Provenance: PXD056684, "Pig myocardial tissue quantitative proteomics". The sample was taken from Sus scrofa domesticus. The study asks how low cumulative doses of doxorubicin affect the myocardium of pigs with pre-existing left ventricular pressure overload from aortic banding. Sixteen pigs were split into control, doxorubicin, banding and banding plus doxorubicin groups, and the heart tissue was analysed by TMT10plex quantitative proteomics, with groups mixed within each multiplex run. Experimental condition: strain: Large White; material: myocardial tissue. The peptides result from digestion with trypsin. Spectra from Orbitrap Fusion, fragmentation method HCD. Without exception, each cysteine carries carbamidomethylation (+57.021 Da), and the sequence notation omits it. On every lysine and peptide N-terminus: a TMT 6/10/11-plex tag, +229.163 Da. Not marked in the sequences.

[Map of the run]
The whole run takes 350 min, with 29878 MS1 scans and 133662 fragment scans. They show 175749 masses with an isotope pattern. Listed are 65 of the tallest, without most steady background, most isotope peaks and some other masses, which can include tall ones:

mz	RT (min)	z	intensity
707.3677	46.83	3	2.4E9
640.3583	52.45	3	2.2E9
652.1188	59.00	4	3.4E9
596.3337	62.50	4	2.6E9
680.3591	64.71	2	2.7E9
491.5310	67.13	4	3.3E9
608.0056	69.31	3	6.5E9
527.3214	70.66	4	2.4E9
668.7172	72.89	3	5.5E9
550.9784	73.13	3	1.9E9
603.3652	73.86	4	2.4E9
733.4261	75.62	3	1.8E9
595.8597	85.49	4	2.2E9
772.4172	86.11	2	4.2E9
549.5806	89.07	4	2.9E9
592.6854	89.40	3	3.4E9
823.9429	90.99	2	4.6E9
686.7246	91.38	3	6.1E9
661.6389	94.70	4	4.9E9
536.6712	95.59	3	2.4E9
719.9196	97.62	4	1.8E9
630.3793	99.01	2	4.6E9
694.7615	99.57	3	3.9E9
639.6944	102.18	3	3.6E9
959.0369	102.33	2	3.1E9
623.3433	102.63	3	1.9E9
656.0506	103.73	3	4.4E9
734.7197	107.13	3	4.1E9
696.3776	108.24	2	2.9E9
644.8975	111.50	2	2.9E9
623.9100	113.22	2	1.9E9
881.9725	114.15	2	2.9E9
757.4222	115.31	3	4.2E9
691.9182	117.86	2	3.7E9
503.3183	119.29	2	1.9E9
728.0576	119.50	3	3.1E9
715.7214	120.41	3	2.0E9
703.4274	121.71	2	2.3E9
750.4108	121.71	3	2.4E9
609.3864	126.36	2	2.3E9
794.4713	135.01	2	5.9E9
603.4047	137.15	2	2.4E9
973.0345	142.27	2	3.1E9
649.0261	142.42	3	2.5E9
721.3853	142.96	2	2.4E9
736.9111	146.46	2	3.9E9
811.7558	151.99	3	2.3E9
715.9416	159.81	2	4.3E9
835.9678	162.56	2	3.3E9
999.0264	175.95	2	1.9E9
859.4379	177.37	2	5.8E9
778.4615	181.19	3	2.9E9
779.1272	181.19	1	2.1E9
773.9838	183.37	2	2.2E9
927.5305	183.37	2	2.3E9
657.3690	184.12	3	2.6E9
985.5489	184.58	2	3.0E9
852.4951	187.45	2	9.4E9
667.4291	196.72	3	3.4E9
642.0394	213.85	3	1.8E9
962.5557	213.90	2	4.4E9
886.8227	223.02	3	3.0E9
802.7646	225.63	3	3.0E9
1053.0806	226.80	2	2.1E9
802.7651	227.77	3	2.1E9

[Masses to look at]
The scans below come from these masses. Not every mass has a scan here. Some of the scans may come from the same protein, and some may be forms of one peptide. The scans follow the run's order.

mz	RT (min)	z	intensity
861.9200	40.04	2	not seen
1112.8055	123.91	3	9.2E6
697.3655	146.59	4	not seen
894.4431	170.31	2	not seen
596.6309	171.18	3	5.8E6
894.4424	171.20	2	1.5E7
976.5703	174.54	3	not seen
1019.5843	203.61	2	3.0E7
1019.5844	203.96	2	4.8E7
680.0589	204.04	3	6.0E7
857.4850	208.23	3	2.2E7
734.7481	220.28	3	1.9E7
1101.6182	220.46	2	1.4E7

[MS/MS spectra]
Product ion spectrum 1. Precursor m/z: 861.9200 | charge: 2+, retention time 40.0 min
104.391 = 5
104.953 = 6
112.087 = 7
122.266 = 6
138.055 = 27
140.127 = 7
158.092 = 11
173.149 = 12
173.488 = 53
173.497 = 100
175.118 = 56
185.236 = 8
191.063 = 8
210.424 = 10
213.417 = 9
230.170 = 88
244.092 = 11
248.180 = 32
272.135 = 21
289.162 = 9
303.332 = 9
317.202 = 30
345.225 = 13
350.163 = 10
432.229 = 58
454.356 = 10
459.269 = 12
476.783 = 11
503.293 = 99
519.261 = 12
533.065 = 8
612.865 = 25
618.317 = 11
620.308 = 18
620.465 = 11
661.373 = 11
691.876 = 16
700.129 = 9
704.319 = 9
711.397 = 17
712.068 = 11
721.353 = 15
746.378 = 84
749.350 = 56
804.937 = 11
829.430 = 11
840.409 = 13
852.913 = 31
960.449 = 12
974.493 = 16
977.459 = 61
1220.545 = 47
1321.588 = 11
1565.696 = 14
Matched peaks: 175.118 is y1 | 289.162 is y2 | 503.293 is y4 | 618.317 is y5 | 746.378 is y6 | 974.493 is y8 | 317.202 is b1 | 432.229 is b2 | 519.261 is b3 | 620.308 is b4 | 749.350 is b5 | 977.459 is b7 | 1220.545 is b9 | 1321.588 is b10 | 158.092 is y1-NH3 | 272.135 is y2-NH3 | 721.353 is a5 | 852.913 is precursor-H2O²⁺ | 244.092 is int. DQ | 112.087 is immonium R-NH3 | 230.170 is intact tag
Shortlist:
1) SDSTEIDQDTINR	99%

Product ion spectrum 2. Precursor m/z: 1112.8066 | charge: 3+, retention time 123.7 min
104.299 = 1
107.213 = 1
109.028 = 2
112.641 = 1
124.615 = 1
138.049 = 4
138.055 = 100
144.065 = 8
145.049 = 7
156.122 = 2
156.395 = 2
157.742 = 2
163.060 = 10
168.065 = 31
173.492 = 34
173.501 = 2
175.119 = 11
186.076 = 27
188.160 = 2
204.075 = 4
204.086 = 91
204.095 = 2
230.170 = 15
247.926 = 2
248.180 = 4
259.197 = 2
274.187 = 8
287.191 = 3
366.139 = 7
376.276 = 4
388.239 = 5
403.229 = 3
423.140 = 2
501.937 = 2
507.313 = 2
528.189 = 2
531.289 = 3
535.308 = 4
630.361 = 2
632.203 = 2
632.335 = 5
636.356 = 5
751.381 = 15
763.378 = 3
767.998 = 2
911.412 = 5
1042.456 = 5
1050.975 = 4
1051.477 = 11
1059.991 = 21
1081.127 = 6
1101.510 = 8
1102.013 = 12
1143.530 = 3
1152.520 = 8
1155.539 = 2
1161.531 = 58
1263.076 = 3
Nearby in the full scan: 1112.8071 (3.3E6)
Matched peaks: 175.119 is y1 | 274.187 is y2 | 403.229 is y3 | 531.289 is y4 | 632.335 is y5 | 763.378 is y6 | 287.191 is b1 | 388.239 is b2 | 535.308 is b3 | 636.356 is b4 | 751.381 is b5 | 911.412 is b6 | 1042.456 is b7 | 1155.539 is b8 | 259.197 is a1 | 507.313 is a3 | 138.055 is ox HexNAc fragment | 144.065 is ox HexNAc fragment | 168.065 is ox HexNAc-2H2O | 186.076 is ox HexNAc-H2O | 204.086 is ox HexNAc | 366.139 is ox HexHexNAc | 528.189 is ox Hex2HexNAc | 1059.991 is Y0²⁺ | 1161.531 is Y1²⁺ | 1263.076 is Y2²⁺ | 230.170 is intact tag
Shortlist:
1) GTFTDCMLSN[+1216.4229]MTQEVR via the M+1 peak	90%

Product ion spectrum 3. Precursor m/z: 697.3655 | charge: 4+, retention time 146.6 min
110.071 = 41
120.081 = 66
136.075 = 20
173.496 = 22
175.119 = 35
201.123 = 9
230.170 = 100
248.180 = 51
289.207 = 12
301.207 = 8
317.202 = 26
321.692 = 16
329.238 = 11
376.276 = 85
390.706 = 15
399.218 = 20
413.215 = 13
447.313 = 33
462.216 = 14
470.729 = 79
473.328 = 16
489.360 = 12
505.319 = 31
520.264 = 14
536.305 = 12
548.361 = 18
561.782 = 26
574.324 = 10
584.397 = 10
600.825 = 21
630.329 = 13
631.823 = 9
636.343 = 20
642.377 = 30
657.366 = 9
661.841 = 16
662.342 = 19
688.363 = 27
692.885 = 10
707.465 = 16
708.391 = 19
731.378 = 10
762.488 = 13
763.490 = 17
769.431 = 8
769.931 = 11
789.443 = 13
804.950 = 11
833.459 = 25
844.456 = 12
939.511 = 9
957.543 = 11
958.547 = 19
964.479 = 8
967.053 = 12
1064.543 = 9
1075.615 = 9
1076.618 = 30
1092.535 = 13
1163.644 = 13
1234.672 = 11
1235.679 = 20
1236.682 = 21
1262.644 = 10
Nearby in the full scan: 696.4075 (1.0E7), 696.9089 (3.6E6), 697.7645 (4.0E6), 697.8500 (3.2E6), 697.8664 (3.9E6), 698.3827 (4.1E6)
Matched peaks: 376.276 is y1 | 505.319 is y2 | 642.377 is y3 | 321.692 is y3²⁺ | 789.443 is y4 | 1092.535 is y7 | 1262.644 is y9 | 631.823 is y9²⁺ | 301.207 is b1 | 574.324 is b3 | 688.363 is b4 | 413.215 is b5²⁺ | 470.729 is b6²⁺ | 520.264 is b7²⁺ | 462.216 is b6-NH3²⁺ | 561.782 is b8-H2O²⁺ | 661.841 is b10-H2O²⁺ | 201.123 is int. VT | 110.071 is immonium H | 120.081 is immonium F | 230.170 is intact tag | 662.342 is b10-H2O²⁺ M+1
Shortlist:
1) ALCNHDVTVTAIGIGDMFHEK	99%

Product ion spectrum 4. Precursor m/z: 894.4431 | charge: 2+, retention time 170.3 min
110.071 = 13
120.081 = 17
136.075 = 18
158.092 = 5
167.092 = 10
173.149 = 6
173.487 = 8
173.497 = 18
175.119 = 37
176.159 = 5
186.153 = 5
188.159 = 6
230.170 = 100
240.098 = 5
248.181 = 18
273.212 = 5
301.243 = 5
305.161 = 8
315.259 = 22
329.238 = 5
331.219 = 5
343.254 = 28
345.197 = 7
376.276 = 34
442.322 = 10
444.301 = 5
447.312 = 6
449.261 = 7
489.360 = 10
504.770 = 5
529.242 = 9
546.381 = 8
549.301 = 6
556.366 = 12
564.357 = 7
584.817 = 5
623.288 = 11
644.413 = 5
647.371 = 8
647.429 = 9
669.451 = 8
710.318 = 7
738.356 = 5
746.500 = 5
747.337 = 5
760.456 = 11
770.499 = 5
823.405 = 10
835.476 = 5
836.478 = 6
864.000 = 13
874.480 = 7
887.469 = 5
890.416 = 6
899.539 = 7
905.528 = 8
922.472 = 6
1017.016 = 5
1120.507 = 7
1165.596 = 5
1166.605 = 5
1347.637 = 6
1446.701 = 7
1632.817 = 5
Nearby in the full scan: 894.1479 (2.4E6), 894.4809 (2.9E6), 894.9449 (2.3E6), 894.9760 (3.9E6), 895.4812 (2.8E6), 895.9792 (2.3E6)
Matched peaks: 175.119 is y1 | 738.356 is y6 | 1165.596 is y10 | 345.197 is b1 | 623.288 is b3 | 710.318 is b4 | 823.405 is b5 | 922.472 is b6 | 158.092 is y1-NH3 | 120.081 is immonium F | 136.075 is immonium Y | 230.170 is intact tag | 1166.605 is y10 M+1
Shortlist:
1) DYDSLVQPGFFDR	99%
Apparently also in the isolation window: IVNLTENAGYYFR, 2+, precursor 894.97. Ions: 442.322 is b2 | 556.366 is b3 | 669.451 is b4 | 770.499 is b5 | 890.416 is y7 | 899.539 is b6 | 1120.507 is y9 | 1347.637 is y11 | 1446.701 is y12

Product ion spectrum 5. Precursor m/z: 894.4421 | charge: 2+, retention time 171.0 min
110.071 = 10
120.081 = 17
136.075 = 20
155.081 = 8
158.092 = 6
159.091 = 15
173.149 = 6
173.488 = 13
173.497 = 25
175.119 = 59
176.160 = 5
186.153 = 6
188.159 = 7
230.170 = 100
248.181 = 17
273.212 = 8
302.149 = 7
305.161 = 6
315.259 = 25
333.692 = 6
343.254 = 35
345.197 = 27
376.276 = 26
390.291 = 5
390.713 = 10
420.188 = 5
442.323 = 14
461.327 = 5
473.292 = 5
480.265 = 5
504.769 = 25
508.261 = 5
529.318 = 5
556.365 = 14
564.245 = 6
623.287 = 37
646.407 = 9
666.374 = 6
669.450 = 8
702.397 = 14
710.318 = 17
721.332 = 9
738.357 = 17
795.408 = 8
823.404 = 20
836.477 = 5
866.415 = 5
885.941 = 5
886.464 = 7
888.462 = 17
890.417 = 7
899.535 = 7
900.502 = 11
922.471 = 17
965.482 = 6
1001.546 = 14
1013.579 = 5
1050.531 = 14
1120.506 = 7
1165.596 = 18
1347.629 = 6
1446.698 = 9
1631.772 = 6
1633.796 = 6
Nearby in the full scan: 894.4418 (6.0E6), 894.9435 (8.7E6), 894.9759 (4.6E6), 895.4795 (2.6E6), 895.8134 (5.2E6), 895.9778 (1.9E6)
The same precursor as scan 4. The peaks in common include scan 4's b1, b3, b4, b5, b6, y1, y6 and y10.
Matched peaks: 175.119 is y1 | 738.357 is y6 | 866.415 is y7 | 965.482 is y8 | 1165.596 is y10 | 345.197 is b1 | 508.261 is b2 | 623.287 is b3 | 710.318 is b4 | 823.404 is b5 | 922.471 is b6 | 1050.531 is b7 | 158.092 is y1-NH3 | 420.188 is y3-NH3 | 721.332 is y6-NH3 | 480.265 is a2 | 795.408 is a5 | 302.149 is int. PGF | 564.245 is int. PGFFD | 120.081 is immonium F | 136.075 is immonium Y | 230.170 is intact tag
Shortlist:
1) DYDSLVQPGFFDR	99%
Apparently also in the isolation window: IVNLTENAGYYFR, 2+, precursor 894.97. Ions: 442.323 is b2 | 556.365 is b3 | 669.450 is b4 | 890.417 is y7 | 899.535 is b6 | 1013.579 is b7 | 1120.506 is y9 | 1347.629 is y11 | 1446.698 is y12

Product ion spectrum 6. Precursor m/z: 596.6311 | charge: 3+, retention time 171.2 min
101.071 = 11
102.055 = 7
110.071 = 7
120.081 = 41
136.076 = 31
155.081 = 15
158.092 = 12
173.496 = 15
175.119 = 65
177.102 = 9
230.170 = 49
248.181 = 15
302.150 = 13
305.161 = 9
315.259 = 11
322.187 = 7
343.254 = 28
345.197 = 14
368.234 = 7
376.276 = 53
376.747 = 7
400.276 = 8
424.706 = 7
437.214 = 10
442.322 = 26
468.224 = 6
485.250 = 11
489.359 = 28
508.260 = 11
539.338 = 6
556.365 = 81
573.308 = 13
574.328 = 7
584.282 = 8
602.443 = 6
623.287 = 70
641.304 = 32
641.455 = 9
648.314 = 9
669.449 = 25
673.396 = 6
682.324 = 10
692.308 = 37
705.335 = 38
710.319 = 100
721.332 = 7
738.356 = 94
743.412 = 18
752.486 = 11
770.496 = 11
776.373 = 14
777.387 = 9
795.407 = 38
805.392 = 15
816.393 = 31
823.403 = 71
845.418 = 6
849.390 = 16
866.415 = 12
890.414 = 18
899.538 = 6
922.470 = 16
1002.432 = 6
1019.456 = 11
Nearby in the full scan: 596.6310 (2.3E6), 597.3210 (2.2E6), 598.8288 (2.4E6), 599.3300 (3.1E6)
The same neutral mass as scan 4, in a different charge state. The peaks in common include that scan's b1, b3, b4, b5, b6, y1 and y6.
Matched peaks: 175.119 is y1 | 437.214 is y3 | 584.282 is y4 | 641.304 is y5 | 738.356 is y6 | 866.415 is y7 | 345.197 is b1 | 508.260 is b2 | 623.287 is b3 | 710.319 is b4 | 823.403 is b5 | 922.470 is b6 | 158.092 is y1-NH3 | 721.332 is y6-NH3 | 849.390 is y7-NH3 | 424.706 is y7-H2O²⁺ | 692.308 is b4-H2O | 805.392 is b5-H2O | 682.324 is a4 | 795.407 is a5 | 155.081 is int. PG | 302.150 is int. PGF | 101.071 is immonium Q | 120.081 is immonium F | 136.076 is immonium Y | 230.170 is intact tag
Shortlist:
1) DYDSLVQPGFFDR	99%

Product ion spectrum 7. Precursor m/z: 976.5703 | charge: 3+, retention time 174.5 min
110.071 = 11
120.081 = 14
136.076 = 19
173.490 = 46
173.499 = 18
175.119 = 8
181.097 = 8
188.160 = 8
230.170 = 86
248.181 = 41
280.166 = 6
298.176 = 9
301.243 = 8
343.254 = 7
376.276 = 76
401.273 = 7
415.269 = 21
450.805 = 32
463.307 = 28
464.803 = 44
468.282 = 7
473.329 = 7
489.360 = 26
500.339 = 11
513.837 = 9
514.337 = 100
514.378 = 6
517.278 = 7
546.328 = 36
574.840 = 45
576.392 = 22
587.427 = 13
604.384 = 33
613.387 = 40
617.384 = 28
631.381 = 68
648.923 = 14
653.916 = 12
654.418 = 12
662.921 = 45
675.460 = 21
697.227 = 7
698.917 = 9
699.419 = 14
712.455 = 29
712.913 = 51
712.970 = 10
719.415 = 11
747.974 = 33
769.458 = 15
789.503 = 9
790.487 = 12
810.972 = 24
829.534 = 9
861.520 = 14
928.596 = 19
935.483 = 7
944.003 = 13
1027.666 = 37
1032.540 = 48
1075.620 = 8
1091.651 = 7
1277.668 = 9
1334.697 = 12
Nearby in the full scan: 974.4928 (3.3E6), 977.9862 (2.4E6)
Matched peaks: 376.276 is y1 | 463.307 is y2 | 576.392 is y3 | 675.460 is y4 | 790.487 is y5 | 861.520 is y6 | 1075.620 is y8 | 1277.668 is y10 | 1334.697 is y11 | 587.427 is b1 | 829.534 is b3 | 415.269 is b3²⁺ | 928.596 is b4 | 464.803 is b4²⁺ | 1027.666 is b5 | 514.337 is b5²⁺ | 613.387 is b7²⁺ | 662.921 is b8²⁺ | 712.455 is b9²⁺ | 747.974 is b10²⁺ | 604.384 is b7-H2O²⁺ | 653.916 is b8-H2O²⁺ | 280.166 is int. VPT-H2O | 298.176 is int. VPT | 468.282 is int. PTVVA | 230.170 is intact tag | 654.418 is b8-H2O²⁺ M+1
Shortlist:
1) KQNVVPTVVAVGSDVDADVLSK	99%
Apparently also in the isolation window: KLEFDGLYITEQPSEDDIK, 3+, precursor 976.53. Ions: 489.360 is y2 | 719.415 is y4 | 935.483 is y6 | 1032.540 is y7 | 1091.651 is b5

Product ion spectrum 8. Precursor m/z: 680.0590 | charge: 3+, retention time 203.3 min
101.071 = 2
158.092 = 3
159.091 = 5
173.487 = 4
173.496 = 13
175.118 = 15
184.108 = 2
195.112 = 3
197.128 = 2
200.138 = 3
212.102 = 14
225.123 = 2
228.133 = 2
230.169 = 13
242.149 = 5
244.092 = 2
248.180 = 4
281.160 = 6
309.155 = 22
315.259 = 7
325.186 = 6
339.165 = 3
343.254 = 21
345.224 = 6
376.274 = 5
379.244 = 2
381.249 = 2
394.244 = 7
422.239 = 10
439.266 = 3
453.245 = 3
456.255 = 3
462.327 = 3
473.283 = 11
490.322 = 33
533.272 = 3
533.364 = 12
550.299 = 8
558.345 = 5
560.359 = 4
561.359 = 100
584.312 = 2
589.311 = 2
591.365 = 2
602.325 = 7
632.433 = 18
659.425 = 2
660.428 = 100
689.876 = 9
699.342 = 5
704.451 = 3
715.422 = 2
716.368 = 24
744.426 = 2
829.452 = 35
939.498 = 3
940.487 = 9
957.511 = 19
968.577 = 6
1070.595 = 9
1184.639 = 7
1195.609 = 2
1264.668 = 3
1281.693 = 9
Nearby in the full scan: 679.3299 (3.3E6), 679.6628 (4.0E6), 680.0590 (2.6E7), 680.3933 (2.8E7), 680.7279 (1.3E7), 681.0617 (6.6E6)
Matched peaks: 175.118 is y1 | 345.224 is y3 | 473.283 is y4 | 602.325 is y5 | 716.368 is y6 | 829.452 is y7 | 957.511 is y8 | 1070.595 is y9 | 1184.639 is y10 | 1281.693 is y11 | 689.876 is y12²⁺ | 343.254 is b1 | 490.322 is b2 | 561.359 is b3 | 660.428 is b4 | 968.577 is b7 | 158.092 is y1-NH3 | 456.255 is y4-NH3 | 584.312 is y5-H2O | 699.342 is y6-NH3 | 939.498 is y8-H2O | 940.487 is y8-NH3 | 1264.668 is y11-NH3 | 315.259 is a1 | 462.327 is a2 | 533.364 is a3 | 632.433 is a4 | 184.108 is int. PN-CO | 195.112 is int. PP | 197.128 is int. VP | 200.138 is int. NL-CO | 212.102 is int. PN | 228.133 is int. NL | 242.149 is int. LQ | 244.092 is int. NE | 309.155 is int. PPN | 325.186 is int. PNL | 422.239 is int. PPNL | 453.245 is int. PNLQ | 550.299 is int. PPNLQ | 101.071 is immonium Q | 230.169 is intact tag
Shortlist:
1) LFAVPPNLQLNEQGLR	99%

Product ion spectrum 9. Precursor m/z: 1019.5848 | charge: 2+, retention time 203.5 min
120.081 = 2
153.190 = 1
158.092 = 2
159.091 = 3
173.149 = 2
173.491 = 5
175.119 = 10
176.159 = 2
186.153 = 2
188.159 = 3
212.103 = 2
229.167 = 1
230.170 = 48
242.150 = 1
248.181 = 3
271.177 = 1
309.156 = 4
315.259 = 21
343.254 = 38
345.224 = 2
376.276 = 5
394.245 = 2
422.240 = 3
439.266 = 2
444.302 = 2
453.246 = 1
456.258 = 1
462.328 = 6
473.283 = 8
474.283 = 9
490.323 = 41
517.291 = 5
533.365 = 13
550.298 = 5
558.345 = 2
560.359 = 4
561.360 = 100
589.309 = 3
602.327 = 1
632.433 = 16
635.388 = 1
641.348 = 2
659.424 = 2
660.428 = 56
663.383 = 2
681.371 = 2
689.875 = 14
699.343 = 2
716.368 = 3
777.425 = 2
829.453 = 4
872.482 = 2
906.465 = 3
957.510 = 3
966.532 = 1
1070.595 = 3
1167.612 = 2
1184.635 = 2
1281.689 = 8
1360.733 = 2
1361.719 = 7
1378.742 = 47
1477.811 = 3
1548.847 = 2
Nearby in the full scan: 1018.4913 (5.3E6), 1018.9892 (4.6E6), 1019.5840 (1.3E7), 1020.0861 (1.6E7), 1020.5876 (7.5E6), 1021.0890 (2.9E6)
The same neutral mass as scan 8, in a different charge state and at about the same time. Shared peaks include scan 8's y5, y6, y7, y8, y9, y10, y11 and y12²⁺.
Matched peaks: 175.119 is y1 | 345.224 is y3 | 473.283 is y4 | 602.327 is y5 | 716.368 is y6 | 829.453 is y7 | 957.510 is y8 | 1070.595 is y9 | 1184.635 is y10 | 1281.689 is y11 | 641.348 is y11²⁺ | 1378.742 is y12 | 689.875 is y12²⁺ | 1477.811 is y13 | 1548.847 is y14 | 343.254 is b1 | 490.323 is b2 | 561.360 is b3 | 660.428 is b4 | 158.092 is y1-NH3 | 271.177 is y2-NH3 | 456.258 is y4-NH3 | 699.343 is y6-NH3 | 1167.612 is y10-NH3 | 1360.733 is y12-H2O | 1361.719 is y12-NH3 | 315.259 is a1 | 462.328 is a2 | 533.365 is a3 | 632.433 is a4 | 212.103 is int. PN | 242.150 is int. LQ | 309.156 is int. PPN | 422.240 is int. PPNL | 453.246 is int. PNLQ | 550.298 is int. PPNLQ | 663.383 is int. PPNLQL | 120.081 is immonium F | 230.170 is intact tag
Shortlist:
1) LFAVPPNLQLNEQGLR	99%

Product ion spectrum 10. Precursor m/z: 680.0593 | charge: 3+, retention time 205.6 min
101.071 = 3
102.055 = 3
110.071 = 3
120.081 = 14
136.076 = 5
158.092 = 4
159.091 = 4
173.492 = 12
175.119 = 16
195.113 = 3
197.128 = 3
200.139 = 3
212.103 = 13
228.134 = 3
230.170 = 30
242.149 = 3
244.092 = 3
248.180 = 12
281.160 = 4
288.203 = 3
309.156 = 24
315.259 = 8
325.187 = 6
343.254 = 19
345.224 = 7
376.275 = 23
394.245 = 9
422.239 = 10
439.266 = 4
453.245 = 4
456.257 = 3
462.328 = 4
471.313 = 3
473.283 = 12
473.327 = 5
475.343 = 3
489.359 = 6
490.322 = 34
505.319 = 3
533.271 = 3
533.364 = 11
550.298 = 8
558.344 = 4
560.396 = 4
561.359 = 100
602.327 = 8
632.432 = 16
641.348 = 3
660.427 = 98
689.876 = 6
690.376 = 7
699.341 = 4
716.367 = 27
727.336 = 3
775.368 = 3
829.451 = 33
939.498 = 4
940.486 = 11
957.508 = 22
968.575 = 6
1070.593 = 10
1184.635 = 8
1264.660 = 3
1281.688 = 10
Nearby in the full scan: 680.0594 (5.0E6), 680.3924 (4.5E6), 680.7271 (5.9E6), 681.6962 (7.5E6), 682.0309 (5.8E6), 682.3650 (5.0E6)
Same precursor as scan 8, but 2 min later. Recurring here: scan 8's y5, y6, y7, y8, y9, y10, y11 and y12²⁺.
Matched peaks: 175.119 is y1 | 288.203 is y2 | 345.224 is y3 | 473.283 is y4 | 602.327 is y5 | 716.367 is y6 | 829.451 is y7 | 957.508 is y8 | 1070.593 is y9 | 1184.635 is y10 | 1281.688 is y11 | 641.348 is y11²⁺ | 689.876 is y12²⁺ | 343.254 is b1 | 490.322 is b2 | 561.359 is b3 | 660.427 is b4 | 968.575 is b7 | 158.092 is y1-NH3 | 456.257 is y4-NH3 | 699.341 is y6-NH3 | 939.498 is y8-H2O | 940.486 is y8-NH3 | 1264.660 is y11-NH3 | 315.259 is a1 | 462.328 is a2 | 533.364 is a3 | 632.432 is a4 | 195.113 is int. PP | 197.128 is int. VP | 200.139 is int. NL-CO | 212.103 is int. PN | 228.134 is int. NL | 242.149 is int. LQ | 244.092 is int. NE | 309.156 is int. PPN | 325.187 is int. PNL | 422.239 is int. PPNL | 453.245 is int. PNLQ | 550.298 is int. PPNLQ | 101.071 is immonium Q | 102.055 is immonium E | 120.081 is immonium F | 230.170 is intact tag | 690.376 is y12²⁺ M+1
Shortlist:
1) LFAVPPNLQLNEQGLR	99%

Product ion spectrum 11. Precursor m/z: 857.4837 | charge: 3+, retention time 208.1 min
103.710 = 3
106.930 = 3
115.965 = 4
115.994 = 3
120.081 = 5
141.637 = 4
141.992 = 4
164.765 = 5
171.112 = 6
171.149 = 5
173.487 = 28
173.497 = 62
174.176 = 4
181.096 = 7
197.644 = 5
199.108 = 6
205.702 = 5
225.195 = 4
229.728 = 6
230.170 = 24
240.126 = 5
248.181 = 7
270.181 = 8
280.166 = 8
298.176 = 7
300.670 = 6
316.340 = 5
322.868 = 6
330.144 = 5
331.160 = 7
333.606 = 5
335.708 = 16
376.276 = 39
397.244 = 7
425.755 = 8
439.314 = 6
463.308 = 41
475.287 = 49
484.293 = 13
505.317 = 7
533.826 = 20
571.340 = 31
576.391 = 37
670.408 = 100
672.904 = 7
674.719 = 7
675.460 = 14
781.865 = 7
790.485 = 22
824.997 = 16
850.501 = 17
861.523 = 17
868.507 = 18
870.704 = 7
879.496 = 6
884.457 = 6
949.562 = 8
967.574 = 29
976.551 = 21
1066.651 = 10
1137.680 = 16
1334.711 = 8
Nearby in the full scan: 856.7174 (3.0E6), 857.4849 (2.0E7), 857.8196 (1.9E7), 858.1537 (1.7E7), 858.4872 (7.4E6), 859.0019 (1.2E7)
Relative to scan 7, this peptide measures about 357.26 Da lighter. Shared peaks include that scan's y1, y2, y3, y4, y5, y6 and y11. Shifted by that mass: that scan's b4 to 571.340 (b3 here), b5 to 670.408 (b4 here).
Matched peaks: 376.276 is y1 | 463.308 is y2 | 576.391 is y3 | 675.460 is y4 | 790.485 is y5 | 861.523 is y6 | 976.551 is y7 | 1334.711 is y11 | 571.340 is b3 | 670.408 is b4 | 868.507 is b6 | 967.574 is b7 | 1066.651 is b8 | 1137.680 is b9 | 850.501 is b6-H2O | 949.562 is b7-H2O | 171.112 is int. VA | 181.096 is int. PT-H2O | 199.108 is int. PT | 270.181 is int. VVA | 280.166 is int. VPT-H2O | 298.176 is int. VPT | 397.244 is int. VVPT | 230.170 is intact tag
Shortlist:
1) QNVVPTVVAVGSDVDADVLSK	99%

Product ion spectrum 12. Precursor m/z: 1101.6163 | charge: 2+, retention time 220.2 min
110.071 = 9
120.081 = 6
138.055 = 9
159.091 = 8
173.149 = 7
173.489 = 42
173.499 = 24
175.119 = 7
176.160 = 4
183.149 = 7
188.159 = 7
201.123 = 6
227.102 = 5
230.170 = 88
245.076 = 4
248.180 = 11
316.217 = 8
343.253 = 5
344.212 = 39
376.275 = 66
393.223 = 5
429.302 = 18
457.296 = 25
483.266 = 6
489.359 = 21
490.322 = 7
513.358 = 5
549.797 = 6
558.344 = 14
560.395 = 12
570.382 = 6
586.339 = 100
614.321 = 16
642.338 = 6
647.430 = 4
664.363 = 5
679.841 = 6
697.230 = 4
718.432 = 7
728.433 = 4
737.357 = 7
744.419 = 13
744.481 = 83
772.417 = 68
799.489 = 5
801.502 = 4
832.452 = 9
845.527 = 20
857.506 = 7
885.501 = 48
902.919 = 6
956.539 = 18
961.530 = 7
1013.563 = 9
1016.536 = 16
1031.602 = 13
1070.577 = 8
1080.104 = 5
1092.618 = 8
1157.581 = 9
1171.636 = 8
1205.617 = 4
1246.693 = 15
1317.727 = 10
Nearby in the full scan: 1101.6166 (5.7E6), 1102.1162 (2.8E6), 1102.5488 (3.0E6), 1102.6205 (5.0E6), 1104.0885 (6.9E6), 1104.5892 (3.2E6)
Matched peaks: 376.275 is y1 | 489.359 is y2 | 560.395 is y3 | 647.430 is y4 | 744.481 is y5 | 845.527 is y6 | 1031.602 is y7 | 1246.693 is y10 | 1317.727 is y11 | 344.212 is b1 | 457.296 is b2 | 586.339 is b3 | 772.417 is b4 | 885.501 is b5 | 956.539 is b6 | 1013.563 is b7 | 1070.577 is b8 | 1171.636 is b9 | 316.217 is a1 | 429.302 is a2 | 558.344 is a3 | 744.419 is a4 | 857.506 is a5 | 1092.618 is precursor-H2O²⁺ | 159.091 is immonium W | 230.170 is intact tag
Shortlist:
1) NLEWIAGGTWTPSALK	99%

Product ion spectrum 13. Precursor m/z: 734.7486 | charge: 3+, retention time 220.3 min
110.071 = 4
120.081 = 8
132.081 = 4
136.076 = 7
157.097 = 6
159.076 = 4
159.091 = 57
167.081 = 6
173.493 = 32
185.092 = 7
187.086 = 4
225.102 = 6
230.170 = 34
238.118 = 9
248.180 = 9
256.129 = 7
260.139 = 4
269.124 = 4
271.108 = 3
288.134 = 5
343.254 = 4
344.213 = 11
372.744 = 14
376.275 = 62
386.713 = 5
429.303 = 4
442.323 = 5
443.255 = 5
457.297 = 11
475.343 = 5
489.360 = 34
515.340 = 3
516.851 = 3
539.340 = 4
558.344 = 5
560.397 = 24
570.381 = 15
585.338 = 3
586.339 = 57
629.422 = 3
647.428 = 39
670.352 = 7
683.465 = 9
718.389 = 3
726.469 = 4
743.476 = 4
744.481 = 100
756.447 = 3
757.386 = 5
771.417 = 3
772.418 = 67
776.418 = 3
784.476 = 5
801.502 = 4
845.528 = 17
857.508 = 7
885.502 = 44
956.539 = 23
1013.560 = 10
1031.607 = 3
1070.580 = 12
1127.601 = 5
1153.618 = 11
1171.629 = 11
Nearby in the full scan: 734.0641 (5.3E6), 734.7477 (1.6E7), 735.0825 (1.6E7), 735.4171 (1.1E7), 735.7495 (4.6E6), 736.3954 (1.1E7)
The same neutral mass as scan 12, at another charge and at about the same time. Recurring here: that scan's b9, y1, y2, y3, y4, y5, y6 and y7.
Matched peaks: 376.275 is y1 | 489.360 is y2 | 560.397 is y3 | 647.428 is y4 | 744.481 is y5 | 372.744 is y5²⁺ | 845.528 is y6 | 1031.607 is y7 | 344.213 is b1 | 457.297 is b2 | 586.339 is b3 | 772.418 is b4 | 885.502 is b5 | 956.539 is b6 | 1013.560 is b7 | 1070.580 is b8 | 1171.629 is b9 | 629.422 is y4-H2O | 726.469 is y5-H2O | 1153.618 is b9-H2O | 429.303 is a2 | 558.344 is a3 | 857.508 is a5 | 157.097 is int. PS-CO | 159.076 is int. GT | 167.081 is int. PS-H2O | 185.092 is int. PS | 238.118 is int. PSA-H2O | 256.129 is int. PSA | 260.139 is int. TW-CO | 288.134 is int. TW | 159.091 is immonium W | 230.170 is intact tag
Shortlist:
1) NLEWIAGGTWTPSALK	99%

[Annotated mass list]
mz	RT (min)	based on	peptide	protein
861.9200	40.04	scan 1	SDSTEIDQDTINR	Collagen alpha-2(VI) chain (A0A480W6C8)
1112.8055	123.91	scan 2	GTFTDCMLSN[+1216.4229]MTQEVR via the M+1 peak	Collagen alpha-2(VI) chain (A0A480W6C8)
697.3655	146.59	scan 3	ALCNHDVTVTAIGIGDMFHEK	Collagen alpha-2(VI) chain (A0A480W6C8)
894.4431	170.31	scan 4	DYDSLVQPGFFDR	Collagen alpha-2(VI) chain (A0A480W6C8)
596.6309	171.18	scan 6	DYDSLVQPGFFDR	Collagen alpha-2(VI) chain (A0A480W6C8)
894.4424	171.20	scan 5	DYDSLVQPGFFDR	Collagen alpha-2(VI) chain (A0A480W6C8)
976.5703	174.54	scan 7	KQNVVPTVVAVGSDVDADVLSK	Collagen alpha-2(VI) chain (A0A480W6C8)
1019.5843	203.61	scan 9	LFAVPPNLQLNEQGLR	Collagen alpha-2(VI) chain (A0A480W6C8)
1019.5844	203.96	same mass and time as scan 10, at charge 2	LFAVPPNLQLNEQGLR	Collagen alpha-2(VI) chain (A0A480W6C8)
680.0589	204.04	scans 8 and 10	LFAVPPNLQLNEQGLR	Collagen alpha-2(VI) chain (A0A480W6C8)
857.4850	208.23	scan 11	QNVVPTVVAVGSDVDADVLSK	Collagen alpha-2(VI) chain (A0A480W6C8)
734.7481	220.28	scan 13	NLEWIAGGTWTPSALK	Collagen alpha-2(VI) chain (A0A480W6C8)
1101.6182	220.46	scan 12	NLEWIAGGTWTPSALK	Collagen alpha-2(VI) chain (A0A480W6C8)

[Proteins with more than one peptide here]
- Scans 1, 2, 3, 4, 5, 6, 7, 8, 9, 10, 11, 12 and 13: 8 peptides of Collagen alpha-2(VI) chain (A0A480W6C8). These scans cover residues 139-154, 195-210, 229-241, 701-716, 754-774, 974-995 and 1009-1021 of its 1027 residues.